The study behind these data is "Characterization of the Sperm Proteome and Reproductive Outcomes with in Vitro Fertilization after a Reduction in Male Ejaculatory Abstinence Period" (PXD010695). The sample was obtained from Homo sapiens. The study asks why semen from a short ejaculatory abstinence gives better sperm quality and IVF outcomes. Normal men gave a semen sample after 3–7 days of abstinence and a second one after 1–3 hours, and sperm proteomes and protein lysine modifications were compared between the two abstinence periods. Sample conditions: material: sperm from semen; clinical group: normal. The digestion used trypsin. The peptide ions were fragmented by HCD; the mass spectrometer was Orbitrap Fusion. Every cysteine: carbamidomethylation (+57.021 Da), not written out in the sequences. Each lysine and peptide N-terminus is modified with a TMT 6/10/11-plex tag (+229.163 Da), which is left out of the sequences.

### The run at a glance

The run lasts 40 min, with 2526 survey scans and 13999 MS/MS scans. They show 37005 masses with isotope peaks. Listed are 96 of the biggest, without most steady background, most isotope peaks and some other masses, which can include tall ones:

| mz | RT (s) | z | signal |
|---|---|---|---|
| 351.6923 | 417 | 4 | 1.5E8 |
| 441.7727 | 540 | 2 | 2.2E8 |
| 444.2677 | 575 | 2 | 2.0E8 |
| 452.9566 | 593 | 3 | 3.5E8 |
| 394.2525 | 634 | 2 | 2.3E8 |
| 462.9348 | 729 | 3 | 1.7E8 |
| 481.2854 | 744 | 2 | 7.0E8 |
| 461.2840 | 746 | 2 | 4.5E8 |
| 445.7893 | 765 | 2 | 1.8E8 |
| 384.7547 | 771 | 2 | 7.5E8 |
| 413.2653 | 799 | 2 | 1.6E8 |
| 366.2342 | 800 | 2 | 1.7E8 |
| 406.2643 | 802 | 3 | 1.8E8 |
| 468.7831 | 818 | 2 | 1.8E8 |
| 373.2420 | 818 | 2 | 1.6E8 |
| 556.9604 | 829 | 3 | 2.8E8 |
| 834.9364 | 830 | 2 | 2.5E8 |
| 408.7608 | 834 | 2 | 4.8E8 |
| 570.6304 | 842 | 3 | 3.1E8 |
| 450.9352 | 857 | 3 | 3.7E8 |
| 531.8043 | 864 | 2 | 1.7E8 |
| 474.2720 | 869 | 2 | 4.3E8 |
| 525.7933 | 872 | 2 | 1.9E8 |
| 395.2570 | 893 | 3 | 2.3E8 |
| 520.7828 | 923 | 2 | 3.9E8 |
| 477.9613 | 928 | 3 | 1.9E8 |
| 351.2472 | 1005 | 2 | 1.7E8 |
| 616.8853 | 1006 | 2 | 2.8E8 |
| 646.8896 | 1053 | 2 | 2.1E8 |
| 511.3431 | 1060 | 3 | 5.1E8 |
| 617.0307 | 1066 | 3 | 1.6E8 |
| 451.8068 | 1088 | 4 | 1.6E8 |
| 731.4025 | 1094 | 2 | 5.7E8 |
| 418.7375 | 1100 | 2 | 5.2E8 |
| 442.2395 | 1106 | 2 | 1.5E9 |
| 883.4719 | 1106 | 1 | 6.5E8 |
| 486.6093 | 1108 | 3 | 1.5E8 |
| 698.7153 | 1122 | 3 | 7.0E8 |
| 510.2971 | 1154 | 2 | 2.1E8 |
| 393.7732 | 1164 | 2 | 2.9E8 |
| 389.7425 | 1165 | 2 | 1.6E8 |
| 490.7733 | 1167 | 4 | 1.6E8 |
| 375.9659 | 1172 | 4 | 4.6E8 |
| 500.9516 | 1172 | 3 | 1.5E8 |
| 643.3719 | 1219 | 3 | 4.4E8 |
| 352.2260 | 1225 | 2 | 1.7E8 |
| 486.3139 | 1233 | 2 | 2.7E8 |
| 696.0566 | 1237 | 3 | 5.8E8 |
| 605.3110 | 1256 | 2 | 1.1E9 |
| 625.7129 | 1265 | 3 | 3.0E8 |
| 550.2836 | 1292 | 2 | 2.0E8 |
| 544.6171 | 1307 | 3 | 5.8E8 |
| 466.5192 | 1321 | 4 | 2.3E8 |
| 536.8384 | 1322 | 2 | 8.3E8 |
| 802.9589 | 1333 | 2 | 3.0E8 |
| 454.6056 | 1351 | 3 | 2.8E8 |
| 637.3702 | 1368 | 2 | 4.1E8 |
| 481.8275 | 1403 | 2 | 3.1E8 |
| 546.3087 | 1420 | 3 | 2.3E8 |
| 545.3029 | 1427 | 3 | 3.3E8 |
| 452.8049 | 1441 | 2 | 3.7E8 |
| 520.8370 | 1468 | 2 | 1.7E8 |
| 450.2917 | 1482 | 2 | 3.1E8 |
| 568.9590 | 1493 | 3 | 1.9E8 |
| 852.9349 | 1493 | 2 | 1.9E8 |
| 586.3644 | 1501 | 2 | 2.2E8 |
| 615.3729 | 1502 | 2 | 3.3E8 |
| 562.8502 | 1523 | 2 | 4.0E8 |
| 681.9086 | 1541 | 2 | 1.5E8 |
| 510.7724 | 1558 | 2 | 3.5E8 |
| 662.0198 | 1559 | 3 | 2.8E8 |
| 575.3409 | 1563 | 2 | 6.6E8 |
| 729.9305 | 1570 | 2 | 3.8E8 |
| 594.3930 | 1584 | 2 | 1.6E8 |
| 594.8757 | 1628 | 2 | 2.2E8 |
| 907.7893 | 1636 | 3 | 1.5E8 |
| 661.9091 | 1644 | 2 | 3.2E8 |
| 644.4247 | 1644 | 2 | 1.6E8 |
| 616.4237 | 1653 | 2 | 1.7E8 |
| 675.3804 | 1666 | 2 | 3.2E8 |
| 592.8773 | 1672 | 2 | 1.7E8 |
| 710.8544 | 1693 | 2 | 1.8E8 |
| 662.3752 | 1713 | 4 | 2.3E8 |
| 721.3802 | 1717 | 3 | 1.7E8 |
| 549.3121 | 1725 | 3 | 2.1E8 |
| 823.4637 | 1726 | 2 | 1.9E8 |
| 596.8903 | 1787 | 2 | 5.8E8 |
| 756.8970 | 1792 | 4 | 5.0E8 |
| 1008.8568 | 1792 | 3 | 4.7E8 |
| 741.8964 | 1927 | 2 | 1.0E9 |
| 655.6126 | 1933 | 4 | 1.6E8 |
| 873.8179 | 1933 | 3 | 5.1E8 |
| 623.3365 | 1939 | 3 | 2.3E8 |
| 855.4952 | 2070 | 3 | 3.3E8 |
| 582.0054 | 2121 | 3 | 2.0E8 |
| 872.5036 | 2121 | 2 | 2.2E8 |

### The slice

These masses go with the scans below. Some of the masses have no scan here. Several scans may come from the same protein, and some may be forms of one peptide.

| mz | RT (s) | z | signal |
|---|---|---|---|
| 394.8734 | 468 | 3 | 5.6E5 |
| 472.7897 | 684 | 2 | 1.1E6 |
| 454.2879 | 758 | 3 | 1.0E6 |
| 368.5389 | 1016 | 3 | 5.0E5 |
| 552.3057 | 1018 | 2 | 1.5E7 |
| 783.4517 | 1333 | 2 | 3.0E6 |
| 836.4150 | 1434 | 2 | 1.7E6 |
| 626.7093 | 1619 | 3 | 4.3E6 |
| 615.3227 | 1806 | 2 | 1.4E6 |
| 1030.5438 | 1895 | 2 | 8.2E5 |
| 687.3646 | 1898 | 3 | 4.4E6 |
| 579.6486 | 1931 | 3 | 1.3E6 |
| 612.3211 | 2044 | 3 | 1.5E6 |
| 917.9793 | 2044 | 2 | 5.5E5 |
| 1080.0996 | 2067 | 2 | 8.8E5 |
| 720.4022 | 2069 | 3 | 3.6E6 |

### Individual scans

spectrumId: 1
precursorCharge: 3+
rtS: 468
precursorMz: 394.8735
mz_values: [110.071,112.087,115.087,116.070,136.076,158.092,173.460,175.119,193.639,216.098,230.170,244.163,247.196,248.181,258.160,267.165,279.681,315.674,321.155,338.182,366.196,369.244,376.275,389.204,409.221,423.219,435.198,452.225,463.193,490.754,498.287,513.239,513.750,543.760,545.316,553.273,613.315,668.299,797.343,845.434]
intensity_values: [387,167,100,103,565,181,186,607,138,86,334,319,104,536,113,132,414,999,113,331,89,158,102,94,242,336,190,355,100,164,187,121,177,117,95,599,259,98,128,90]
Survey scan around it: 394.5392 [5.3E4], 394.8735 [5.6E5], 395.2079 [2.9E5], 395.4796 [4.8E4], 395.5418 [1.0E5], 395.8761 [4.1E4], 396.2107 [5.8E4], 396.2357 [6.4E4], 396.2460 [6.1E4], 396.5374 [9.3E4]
Ion assignments: R-17 immonium = 112.087 | Y immonium = 136.076 | y1-17 = 158.092 | y1 = 175.119 | b1(2+) = 193.639 | internal-TN = 216.098 | tag ion = 230.170 | b2(2+) = 258.160 | b3(2+) = 315.674 | y2-17 = 321.155 | y2 = 338.182 | b4(2+) = 366.196 | b5(2+) = 423.219 | y3-17 = 435.198 | y3 = 452.225 | b2-17 = 498.287 | y4 = 553.273 | b3-17 = 613.315 | y5 = 668.299 | y6 = 797.343 | b5 = 845.434
Proposed sequence: REDTNYR - near certain, 99%
From: Dynein axonemal heavy chain 7 (DNAH7, Q8WXX0)

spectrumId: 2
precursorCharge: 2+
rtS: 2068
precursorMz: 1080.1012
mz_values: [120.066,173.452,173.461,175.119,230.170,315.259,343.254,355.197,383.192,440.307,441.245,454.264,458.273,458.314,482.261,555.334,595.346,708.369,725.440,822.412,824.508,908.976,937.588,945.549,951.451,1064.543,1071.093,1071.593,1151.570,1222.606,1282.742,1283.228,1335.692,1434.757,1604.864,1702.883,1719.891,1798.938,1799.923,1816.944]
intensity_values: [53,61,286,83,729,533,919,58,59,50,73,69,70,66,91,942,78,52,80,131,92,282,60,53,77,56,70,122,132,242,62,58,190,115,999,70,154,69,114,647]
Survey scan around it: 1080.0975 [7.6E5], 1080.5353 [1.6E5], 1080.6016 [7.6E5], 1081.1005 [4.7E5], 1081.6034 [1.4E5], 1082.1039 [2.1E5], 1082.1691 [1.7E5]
Ion assignments: y1 = 175.119 | tag ion = 230.170 | a1 = 315.259 | b1 = 343.254 | internal-PN[+0.9840]GL = 383.192 | b2 = 440.307 | y4-17 = 441.245 | y4 = 458.273 | internal-PN[+0.9840]GLV = 482.261 | b3 = 555.334 | internal-PN[+0.9840]GLVI = 595.346 | y6 = 708.369 | b5 = 725.440 | y7 = 822.412 | b6 = 824.508 | y17(2+) = 908.976 | b7 = 937.588 | y8 = 951.451 | y9 = 1064.543 | precursor-18(2+) = 1071.093 | precursor-17(2+) = 1071.593 | y10 = 1151.570 | y11 = 1222.606 | y12 = 1335.692 | y13 = 1434.757 | y15 = 1604.864 | y16 = 1719.891 | y17-18 = 1798.938 | y17-17 = 1799.923 | y17 = 1816.944
Proposed sequence: LPN[+0.9840]GLVIASLENYSPVSR - near certain, 99%
From: Cytochrome b-c1 complex subunit 2, mitochondrial (UQCRC2, P22695)

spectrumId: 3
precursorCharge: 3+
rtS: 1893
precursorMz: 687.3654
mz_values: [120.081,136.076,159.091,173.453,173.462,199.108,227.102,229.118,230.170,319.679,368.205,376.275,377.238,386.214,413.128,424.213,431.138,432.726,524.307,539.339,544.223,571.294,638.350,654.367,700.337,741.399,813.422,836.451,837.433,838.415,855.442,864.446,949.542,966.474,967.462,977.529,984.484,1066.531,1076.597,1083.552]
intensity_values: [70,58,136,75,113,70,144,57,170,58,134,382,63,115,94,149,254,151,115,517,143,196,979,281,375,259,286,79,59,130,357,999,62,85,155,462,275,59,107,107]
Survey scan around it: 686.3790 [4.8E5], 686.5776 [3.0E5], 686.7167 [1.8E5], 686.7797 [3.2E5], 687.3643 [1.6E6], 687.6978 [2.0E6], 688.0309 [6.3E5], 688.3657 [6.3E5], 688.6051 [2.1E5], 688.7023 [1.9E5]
Ion assignments: F immonium = 120.081 | Y immonium = 136.076 | internal-PE-28 = 199.108 | internal-PE = 227.102 | internal-VE = 229.118 | tag ion = 230.170 | y1 = 376.275 | b1 = 377.238 | b2 = 524.307 | y2 = 539.339 | b3 = 638.350 | y3 = 654.367 | y4 = 741.399 | a5 = 836.451 | y5-18 = 837.433 | y5-17 = 838.415 | y5 = 855.442 | b5 = 864.446 | y6-18 = 966.474 | y6-17 = 967.462 | b6 = 977.529 | y6 = 984.484 | y7-17 = 1066.531 | b7 = 1076.597 | y7 = 1083.552
Proposed sequence: FFNPELVENSDYK - near certain, 99%
From: Dynein axonemal heavy chain 7 (DNAH7, Q8WXX0)

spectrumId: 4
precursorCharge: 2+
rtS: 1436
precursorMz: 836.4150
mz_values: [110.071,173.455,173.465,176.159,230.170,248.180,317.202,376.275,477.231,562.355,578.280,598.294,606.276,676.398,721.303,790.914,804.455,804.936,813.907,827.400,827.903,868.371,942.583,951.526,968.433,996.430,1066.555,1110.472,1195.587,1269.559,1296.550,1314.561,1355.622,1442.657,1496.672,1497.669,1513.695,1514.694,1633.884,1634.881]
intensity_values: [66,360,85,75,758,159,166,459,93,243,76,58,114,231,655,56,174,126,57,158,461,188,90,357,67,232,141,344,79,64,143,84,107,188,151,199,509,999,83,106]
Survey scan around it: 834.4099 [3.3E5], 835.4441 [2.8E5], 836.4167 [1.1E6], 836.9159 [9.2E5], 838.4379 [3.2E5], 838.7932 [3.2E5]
Ion assignments: tag ion = 230.170 | b1 = 317.202 | y1 = 376.275 | b2 = 477.231 | y2 = 562.355 | a3 = 578.280 | y7(2+) = 598.294 | b3 = 606.276 | y3 = 676.398 | b4 = 721.303 | y4 = 804.455 | precursor-18(2+) = 827.400 | precursor-17(2+) = 827.903 | b5 = 868.371 | y5 = 951.526 | a6 = 968.433 | b6 = 996.430 | y6 = 1066.555 | b7 = 1110.472 | y7 = 1195.587 | b8 = 1296.550 | y8 = 1355.622
Proposed sequence: SCEDFQNWK - near certain, 99%
From: E3 ubiquitin-protein ligase RNF31 (RNF31, Q96EP0)

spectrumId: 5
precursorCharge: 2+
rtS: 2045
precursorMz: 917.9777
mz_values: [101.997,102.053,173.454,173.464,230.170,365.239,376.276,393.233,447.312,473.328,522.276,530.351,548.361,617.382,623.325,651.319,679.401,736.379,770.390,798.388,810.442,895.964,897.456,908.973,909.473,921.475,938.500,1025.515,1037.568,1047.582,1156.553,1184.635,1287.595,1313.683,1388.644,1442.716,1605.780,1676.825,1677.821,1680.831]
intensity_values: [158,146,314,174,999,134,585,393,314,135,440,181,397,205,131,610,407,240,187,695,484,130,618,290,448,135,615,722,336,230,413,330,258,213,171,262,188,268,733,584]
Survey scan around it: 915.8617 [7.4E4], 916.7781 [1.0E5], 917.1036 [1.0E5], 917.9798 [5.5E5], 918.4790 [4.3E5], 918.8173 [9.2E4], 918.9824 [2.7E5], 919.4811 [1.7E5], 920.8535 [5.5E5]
Ion assignments: tag ion = 230.170 | a1 = 365.239 | y1 = 376.276 | b1 = 393.233 | y2 = 447.312 | b2 = 522.276 | y3-18 = 530.351 | y3 = 548.361 | a3 = 623.325 | b3 = 651.319 | y4 = 679.401 | a4 = 770.390 | b4 = 798.388 | y5 = 810.442 | b5 = 897.456 | precursor-18(2+) = 908.973 | precursor-18(2+) 13C = 909.473 | y6-17 = 921.475 | y6 = 938.500 | b6 = 1025.515 | y7 = 1037.568 | b7 = 1156.553 | y8 = 1184.635 | b8 = 1287.595 | y9 = 1313.683 | b9 = 1388.644 | y10 = 1442.716
Proposed sequence: YEEFVQMMTAK - near certain, 99%
From: Calmodulin-1 (CALM1, P0DP23)

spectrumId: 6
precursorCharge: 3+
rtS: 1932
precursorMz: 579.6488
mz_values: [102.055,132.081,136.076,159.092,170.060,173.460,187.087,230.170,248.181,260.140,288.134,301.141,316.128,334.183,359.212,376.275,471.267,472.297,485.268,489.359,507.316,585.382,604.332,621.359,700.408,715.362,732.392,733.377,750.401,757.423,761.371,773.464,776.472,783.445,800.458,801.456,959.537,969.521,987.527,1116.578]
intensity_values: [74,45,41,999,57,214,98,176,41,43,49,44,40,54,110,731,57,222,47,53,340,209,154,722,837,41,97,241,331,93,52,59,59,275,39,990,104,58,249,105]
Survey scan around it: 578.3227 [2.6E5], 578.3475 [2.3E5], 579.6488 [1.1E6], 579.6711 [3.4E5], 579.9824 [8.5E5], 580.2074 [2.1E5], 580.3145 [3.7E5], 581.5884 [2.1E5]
Ion assignments: E immonium = 102.055 | W immonium = 159.092 | tag ion = 230.170 | internal-TW-28 = 260.140 | internal-TW = 288.134 | internal-WE = 316.128 | b1 = 359.212 | y1 = 376.275 | b2 = 472.297 | y2 = 507.316 | b3 = 585.382 | y3-17 = 604.332 | y3 = 621.359 | b4 = 700.408 | y4-18 = 732.392 | y4-17 = 733.377 | y4 = 750.401 | a5 = 773.464 | b5-18 = 783.445 | b5 = 801.456 | a6 = 959.537 | b6-18 = 969.521 | b6 = 987.527 | b7 = 1116.578
Proposed sequence: EILDTWENMK - near certain, 99%
From: Dynein axonemal heavy chain 10 (DNAH10, Q8IVF4)

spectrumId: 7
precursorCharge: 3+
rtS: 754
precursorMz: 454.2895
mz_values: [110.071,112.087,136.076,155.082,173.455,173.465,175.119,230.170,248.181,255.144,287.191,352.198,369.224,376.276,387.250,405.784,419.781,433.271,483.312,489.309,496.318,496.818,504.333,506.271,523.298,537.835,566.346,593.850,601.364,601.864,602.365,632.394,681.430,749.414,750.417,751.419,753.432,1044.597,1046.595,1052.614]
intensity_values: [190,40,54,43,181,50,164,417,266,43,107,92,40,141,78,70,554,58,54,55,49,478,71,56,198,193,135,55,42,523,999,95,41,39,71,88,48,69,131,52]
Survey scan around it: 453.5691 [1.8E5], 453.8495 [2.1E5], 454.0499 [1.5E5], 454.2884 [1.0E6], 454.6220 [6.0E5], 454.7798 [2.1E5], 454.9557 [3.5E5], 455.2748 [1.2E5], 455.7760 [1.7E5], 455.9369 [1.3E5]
Ion assignments: R-17 immonium = 112.087 | y1 = 175.119 | tag ion = 230.170 | y2-17 = 255.144 | b1 = 287.191 | y3-17 = 352.198 | y3 = 369.224 | b4(2+) = 419.781 | y7(2+) = 489.309 | b6(2+) = 496.818 | y5-17 = 506.271 | y5 = 523.298 | y8(2+) = 537.835
Proposed sequence: GPPKPGPPR - near certain, 99%
From: E3 ubiquitin-protein ligase RNF31 (RNF31, Q96EP0)

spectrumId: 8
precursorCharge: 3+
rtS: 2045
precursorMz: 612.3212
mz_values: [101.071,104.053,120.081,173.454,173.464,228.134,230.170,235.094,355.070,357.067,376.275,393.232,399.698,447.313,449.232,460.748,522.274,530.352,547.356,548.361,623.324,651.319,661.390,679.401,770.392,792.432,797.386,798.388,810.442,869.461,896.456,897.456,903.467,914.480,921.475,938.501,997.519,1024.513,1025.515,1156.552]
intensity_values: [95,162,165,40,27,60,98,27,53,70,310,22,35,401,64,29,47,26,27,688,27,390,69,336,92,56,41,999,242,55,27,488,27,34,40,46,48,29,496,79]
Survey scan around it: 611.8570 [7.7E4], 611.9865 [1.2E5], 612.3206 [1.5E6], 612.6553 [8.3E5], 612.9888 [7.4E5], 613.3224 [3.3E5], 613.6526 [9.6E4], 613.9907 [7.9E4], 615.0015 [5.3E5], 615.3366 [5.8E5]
The same neutral mass as scan 5, in a different charge state and at about the same time. Shared peaks include scan 5's b6, b7, y1, y2, y3, y4, y5 and y6.
Ion assignments: Q immonium = 101.071 | M immonium = 104.053 | F immonium = 120.081 | internal-VQ = 228.134 | tag ion = 230.170 | y1 = 376.275 | b1 = 393.232 | y2 = 447.313 | y6-18(2+) = 460.748 | b2 = 522.274 | y3-18 = 530.352 | y3 = 548.361 | a3 = 623.324 | b3 = 651.319 | y4-18 = 661.390 | y4 = 679.401 | a4 = 770.392 | y5-18 = 792.432 | b4 = 798.388 | y5 = 810.442 | a5 = 869.461 | b5 = 897.456 | y6-17 = 921.475 | y6 = 938.501 | a6 = 997.519 | b6 = 1025.515 | b7 = 1156.552
Proposed sequence: YEEFVQMMTAK - near certain, 99%
From: Calmodulin-1 (CALM1, P0DP23)

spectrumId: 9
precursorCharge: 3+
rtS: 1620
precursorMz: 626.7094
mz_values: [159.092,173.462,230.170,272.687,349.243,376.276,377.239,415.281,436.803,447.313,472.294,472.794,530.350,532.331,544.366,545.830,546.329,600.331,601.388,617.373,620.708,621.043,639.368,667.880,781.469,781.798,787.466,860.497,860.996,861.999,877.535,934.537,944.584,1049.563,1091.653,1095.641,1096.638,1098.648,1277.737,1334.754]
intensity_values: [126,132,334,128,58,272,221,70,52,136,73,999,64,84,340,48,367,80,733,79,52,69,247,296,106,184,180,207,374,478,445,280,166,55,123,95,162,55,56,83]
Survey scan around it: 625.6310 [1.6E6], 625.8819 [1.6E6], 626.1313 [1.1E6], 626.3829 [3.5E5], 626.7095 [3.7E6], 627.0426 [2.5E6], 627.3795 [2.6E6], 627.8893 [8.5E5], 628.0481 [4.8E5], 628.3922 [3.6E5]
Ion assignments: W immonium = 159.092 | tag ion = 230.170 | y3(2+) = 272.687 | y1 = 376.276 | b3(2+) = 415.281 | y2 = 447.313 | b4(2+) = 472.794 | y3 = 544.366 | b5(2+) = 546.329 | y4 = 601.388 | precursor-18(3+) = 620.708 | precursor-18(3+) 13C = 621.043 | b6(2+) = 639.368 | b7(2+) = 667.880 | y5 = 787.466 | y6 = 934.537 | b4 = 944.584 | y7 = 1049.563 | b5 = 1091.653 | b6 = 1277.737 | b7 = 1334.754
Proposed sequence: KIEDFWGPAK - near certain, 99%
From: Dynein axonemal heavy chain 7 (DNAH7, Q8WXX0)

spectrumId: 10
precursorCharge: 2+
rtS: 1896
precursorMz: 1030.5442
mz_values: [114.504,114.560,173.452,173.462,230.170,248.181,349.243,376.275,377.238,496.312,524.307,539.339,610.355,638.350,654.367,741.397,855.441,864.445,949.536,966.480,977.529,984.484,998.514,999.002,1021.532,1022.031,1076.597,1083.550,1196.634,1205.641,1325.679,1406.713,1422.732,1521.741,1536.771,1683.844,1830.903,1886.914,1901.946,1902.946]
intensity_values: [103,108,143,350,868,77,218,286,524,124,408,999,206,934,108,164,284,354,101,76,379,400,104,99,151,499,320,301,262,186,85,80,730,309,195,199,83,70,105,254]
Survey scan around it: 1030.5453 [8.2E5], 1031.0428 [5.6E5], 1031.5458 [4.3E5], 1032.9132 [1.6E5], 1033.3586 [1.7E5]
The same neutral mass as scan 3, at another charge and at about the same time. The peaks in common include that scan's b7, y1, y2, y3, y4, y5, y6 and y7.
Ion assignments: tag ion = 230.170 | a1 = 349.243 | y1 = 376.275 | b1 = 377.238 | a2 = 496.312 | b2 = 524.307 | y2 = 539.339 | a3 = 610.355 | b3 = 638.350 | y3 = 654.367 | y4 = 741.397 | y5 = 855.441 | b5 = 864.445 | a6 = 949.536 | y6-18 = 966.480 | b6 = 977.529 | y6 = 984.484 | precursor-18(2+) = 1021.532 | precursor-17(2+) = 1022.031 | b7 = 1076.597 | y7 = 1083.550 | y8 = 1196.634 | b8 = 1205.641 | y9 = 1325.679 | b10 = 1406.713 | y10 = 1422.732 | b11 = 1521.741 | y11 = 1536.771 | y12 = 1683.844
Proposed sequence: FFNPELVENSDYK - near certain, 99%
From: Dynein axonemal heavy chain 7 (DNAH7, Q8WXX0)

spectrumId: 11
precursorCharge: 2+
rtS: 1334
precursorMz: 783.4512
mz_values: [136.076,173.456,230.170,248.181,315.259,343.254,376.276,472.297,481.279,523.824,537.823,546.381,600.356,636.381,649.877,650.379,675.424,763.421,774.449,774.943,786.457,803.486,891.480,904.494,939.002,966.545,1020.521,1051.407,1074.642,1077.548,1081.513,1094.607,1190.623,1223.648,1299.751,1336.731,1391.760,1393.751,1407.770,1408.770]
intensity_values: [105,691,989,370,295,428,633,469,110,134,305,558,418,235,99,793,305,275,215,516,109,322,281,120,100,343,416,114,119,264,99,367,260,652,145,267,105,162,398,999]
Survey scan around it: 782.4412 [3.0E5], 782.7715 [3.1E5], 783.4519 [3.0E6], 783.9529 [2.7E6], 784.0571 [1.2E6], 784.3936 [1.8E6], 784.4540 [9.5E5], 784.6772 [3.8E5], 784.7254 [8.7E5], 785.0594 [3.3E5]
Ion assignments: Y immonium = 136.076 | tag ion = 230.170 | a1 = 315.259 | b1 = 343.254 | y1 = 376.276 | b2 = 472.297 | y3 = 546.381 | b3 = 600.356 | y4 = 675.424 | b4 = 763.421 | precursor-18(2+) = 774.449 | precursor-17(2+) = 774.943 | y5-17 = 786.457 | y5 = 803.486 | b5 = 891.480 | y6 = 966.545 | b6 = 1020.521 | b7 = 1077.548 | y7 = 1094.607 | b8 = 1190.623 | y8 = 1223.648
Proposed sequence: IEQYQEGLK - near certain, 99%
From: Dynein axonemal heavy chain 7 (DNAH7, Q8WXX0)

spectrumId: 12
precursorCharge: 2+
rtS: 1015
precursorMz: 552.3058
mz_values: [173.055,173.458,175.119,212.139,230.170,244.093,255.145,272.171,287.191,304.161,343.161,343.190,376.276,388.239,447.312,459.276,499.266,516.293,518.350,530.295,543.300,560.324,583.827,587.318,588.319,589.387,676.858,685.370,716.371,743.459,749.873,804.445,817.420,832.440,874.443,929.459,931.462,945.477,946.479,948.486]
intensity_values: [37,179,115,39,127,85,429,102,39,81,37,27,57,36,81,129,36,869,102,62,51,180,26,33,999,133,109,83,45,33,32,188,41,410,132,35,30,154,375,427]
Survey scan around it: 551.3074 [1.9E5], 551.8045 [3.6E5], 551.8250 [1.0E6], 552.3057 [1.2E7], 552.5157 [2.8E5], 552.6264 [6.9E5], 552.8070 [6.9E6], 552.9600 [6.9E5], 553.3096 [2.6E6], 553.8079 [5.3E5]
Ion assignments: y1 = 175.119 | tag ion = 230.170 | y2-17 = 255.145 | y2 = 272.171 | b1 = 287.191 | b2 = 388.239 | b3 = 459.276 | y4-17 = 499.266 | y4 = 516.293 | precursor-18(2+) = 543.300 | a4 = 560.324 | b4 = 588.319 | b5 = 685.370 | y6 = 716.371 | a6 = 804.445 | y7 = 817.420 | b6 = 832.440
Proposed sequence: GTAEPFPR - near certain, 99%
From: Protein chibby homolog 2 (CBY2, Q8NA61)

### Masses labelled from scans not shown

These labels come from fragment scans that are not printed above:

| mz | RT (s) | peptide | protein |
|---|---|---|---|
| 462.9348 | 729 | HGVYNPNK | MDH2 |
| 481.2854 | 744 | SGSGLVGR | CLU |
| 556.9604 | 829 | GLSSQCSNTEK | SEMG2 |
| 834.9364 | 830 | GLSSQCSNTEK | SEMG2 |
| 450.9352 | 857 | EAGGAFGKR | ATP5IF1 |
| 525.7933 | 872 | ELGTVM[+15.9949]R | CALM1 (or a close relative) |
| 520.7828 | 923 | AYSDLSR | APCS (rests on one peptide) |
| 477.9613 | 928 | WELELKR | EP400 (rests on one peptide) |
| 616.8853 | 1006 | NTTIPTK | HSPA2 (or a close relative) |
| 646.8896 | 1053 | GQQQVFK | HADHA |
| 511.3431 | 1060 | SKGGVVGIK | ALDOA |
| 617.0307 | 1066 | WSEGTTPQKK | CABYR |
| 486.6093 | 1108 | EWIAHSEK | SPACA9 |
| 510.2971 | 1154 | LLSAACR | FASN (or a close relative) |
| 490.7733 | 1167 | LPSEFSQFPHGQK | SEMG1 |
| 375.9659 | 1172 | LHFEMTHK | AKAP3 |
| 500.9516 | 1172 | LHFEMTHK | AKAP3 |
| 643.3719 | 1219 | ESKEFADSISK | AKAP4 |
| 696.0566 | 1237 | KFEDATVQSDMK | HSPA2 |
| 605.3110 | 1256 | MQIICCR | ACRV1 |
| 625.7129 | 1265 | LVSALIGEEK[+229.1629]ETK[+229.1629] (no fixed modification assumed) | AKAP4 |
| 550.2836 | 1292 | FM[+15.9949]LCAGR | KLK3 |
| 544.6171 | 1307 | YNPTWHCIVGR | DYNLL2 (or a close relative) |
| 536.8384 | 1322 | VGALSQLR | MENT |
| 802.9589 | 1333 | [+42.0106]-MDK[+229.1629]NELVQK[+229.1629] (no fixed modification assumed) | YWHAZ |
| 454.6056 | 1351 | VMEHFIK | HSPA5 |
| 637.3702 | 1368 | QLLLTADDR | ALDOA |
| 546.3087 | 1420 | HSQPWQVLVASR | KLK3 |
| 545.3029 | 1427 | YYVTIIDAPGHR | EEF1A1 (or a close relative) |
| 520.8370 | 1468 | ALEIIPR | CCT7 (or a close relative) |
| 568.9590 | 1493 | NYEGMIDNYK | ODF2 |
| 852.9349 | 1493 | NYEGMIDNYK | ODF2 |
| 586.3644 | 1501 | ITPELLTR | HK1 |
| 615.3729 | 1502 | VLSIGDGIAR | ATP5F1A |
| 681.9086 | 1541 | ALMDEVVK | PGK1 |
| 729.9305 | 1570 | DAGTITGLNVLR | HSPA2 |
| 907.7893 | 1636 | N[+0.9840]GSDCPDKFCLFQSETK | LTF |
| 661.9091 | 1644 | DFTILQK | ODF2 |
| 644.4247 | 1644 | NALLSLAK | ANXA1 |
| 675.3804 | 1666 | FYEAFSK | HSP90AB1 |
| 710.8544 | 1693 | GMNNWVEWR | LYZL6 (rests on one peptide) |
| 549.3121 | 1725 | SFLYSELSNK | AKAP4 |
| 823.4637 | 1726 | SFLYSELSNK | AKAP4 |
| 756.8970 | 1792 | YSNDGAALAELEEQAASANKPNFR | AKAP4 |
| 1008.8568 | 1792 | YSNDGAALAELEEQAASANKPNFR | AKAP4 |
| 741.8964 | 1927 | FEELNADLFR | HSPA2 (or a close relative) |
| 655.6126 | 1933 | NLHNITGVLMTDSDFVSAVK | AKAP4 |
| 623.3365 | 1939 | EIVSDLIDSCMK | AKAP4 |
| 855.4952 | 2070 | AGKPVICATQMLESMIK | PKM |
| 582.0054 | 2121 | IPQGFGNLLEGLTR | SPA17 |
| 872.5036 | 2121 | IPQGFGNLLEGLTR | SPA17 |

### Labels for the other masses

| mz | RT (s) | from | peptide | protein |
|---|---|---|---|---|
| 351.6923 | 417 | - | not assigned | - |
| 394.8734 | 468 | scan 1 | REDTNYR | DNAH7 |
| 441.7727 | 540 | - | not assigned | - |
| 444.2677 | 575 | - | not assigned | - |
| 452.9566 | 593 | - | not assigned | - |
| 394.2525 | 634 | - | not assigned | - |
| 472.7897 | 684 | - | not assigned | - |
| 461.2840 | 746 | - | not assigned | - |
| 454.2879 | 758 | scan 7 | GPPKPGPPR | RNF31 |
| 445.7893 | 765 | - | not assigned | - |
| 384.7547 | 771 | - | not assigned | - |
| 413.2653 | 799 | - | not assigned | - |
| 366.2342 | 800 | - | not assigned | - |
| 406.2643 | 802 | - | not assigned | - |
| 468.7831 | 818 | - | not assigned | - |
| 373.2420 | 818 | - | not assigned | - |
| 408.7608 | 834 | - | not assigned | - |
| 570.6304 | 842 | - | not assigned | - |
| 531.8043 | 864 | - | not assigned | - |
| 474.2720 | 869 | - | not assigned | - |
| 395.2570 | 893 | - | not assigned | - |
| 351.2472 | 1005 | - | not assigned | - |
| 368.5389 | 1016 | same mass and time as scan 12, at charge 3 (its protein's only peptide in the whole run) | GTAEPFPR | CBY2 (rests on one peptide) |
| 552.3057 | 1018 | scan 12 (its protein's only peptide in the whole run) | GTAEPFPR | CBY2 (rests on one peptide) |
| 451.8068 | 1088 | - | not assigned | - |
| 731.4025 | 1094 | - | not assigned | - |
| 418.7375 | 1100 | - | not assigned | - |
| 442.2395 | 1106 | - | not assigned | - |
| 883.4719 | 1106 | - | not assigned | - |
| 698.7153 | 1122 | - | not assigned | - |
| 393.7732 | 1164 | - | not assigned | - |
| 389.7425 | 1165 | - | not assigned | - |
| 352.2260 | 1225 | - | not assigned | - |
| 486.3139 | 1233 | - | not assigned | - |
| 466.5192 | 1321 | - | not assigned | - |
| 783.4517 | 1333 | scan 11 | IEQYQEGLK | DNAH7 |
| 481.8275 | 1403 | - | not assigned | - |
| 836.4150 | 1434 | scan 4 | SCEDFQNWK | RNF31 |
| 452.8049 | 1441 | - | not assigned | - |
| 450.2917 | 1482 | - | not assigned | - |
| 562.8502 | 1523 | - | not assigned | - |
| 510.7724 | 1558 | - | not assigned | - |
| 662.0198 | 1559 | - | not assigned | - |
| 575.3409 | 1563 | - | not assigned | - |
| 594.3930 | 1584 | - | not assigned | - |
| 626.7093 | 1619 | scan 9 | KIEDFWGPAK | DNAH7 |
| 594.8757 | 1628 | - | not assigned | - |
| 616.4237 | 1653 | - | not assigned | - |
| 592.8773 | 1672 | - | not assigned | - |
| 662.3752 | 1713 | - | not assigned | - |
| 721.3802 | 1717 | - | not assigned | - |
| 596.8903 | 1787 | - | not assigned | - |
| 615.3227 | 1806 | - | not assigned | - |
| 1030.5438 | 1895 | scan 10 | FFNPELVENSDYK | DNAH7 |
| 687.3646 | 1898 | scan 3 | FFNPELVENSDYK | DNAH7 |
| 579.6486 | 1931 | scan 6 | EILDTWENMK | DNAH10 |
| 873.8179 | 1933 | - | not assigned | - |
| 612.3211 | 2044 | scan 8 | YEEFVQMMTAK | CALM1 |
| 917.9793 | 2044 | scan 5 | YEEFVQMMTAK | CALM1 |
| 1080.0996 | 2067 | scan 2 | LPN[+0.9840]GLVIASLENYSPVSR | UQCRC2 |
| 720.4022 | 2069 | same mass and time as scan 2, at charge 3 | LPN[+0.9840]GLVIASLENYSPVSR | UQCRC2 |

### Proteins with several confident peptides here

- Scans 1, 3, 9, 10 and 11: 4 peptides of Dynein axonemal heavy chain 7 (DNAH7, Q8WXX0). These scans cover residues 678-686, 2278-2284, 2731-2740 and 3662-3674 of its 4024 residues.
- Scans 4 and 7: 2 peptides of E3 ubiquitin-protein ligase RNF31 (RNF31, Q96EP0). These scans cover residues 455-463 and 840-848 of its 1072 residues.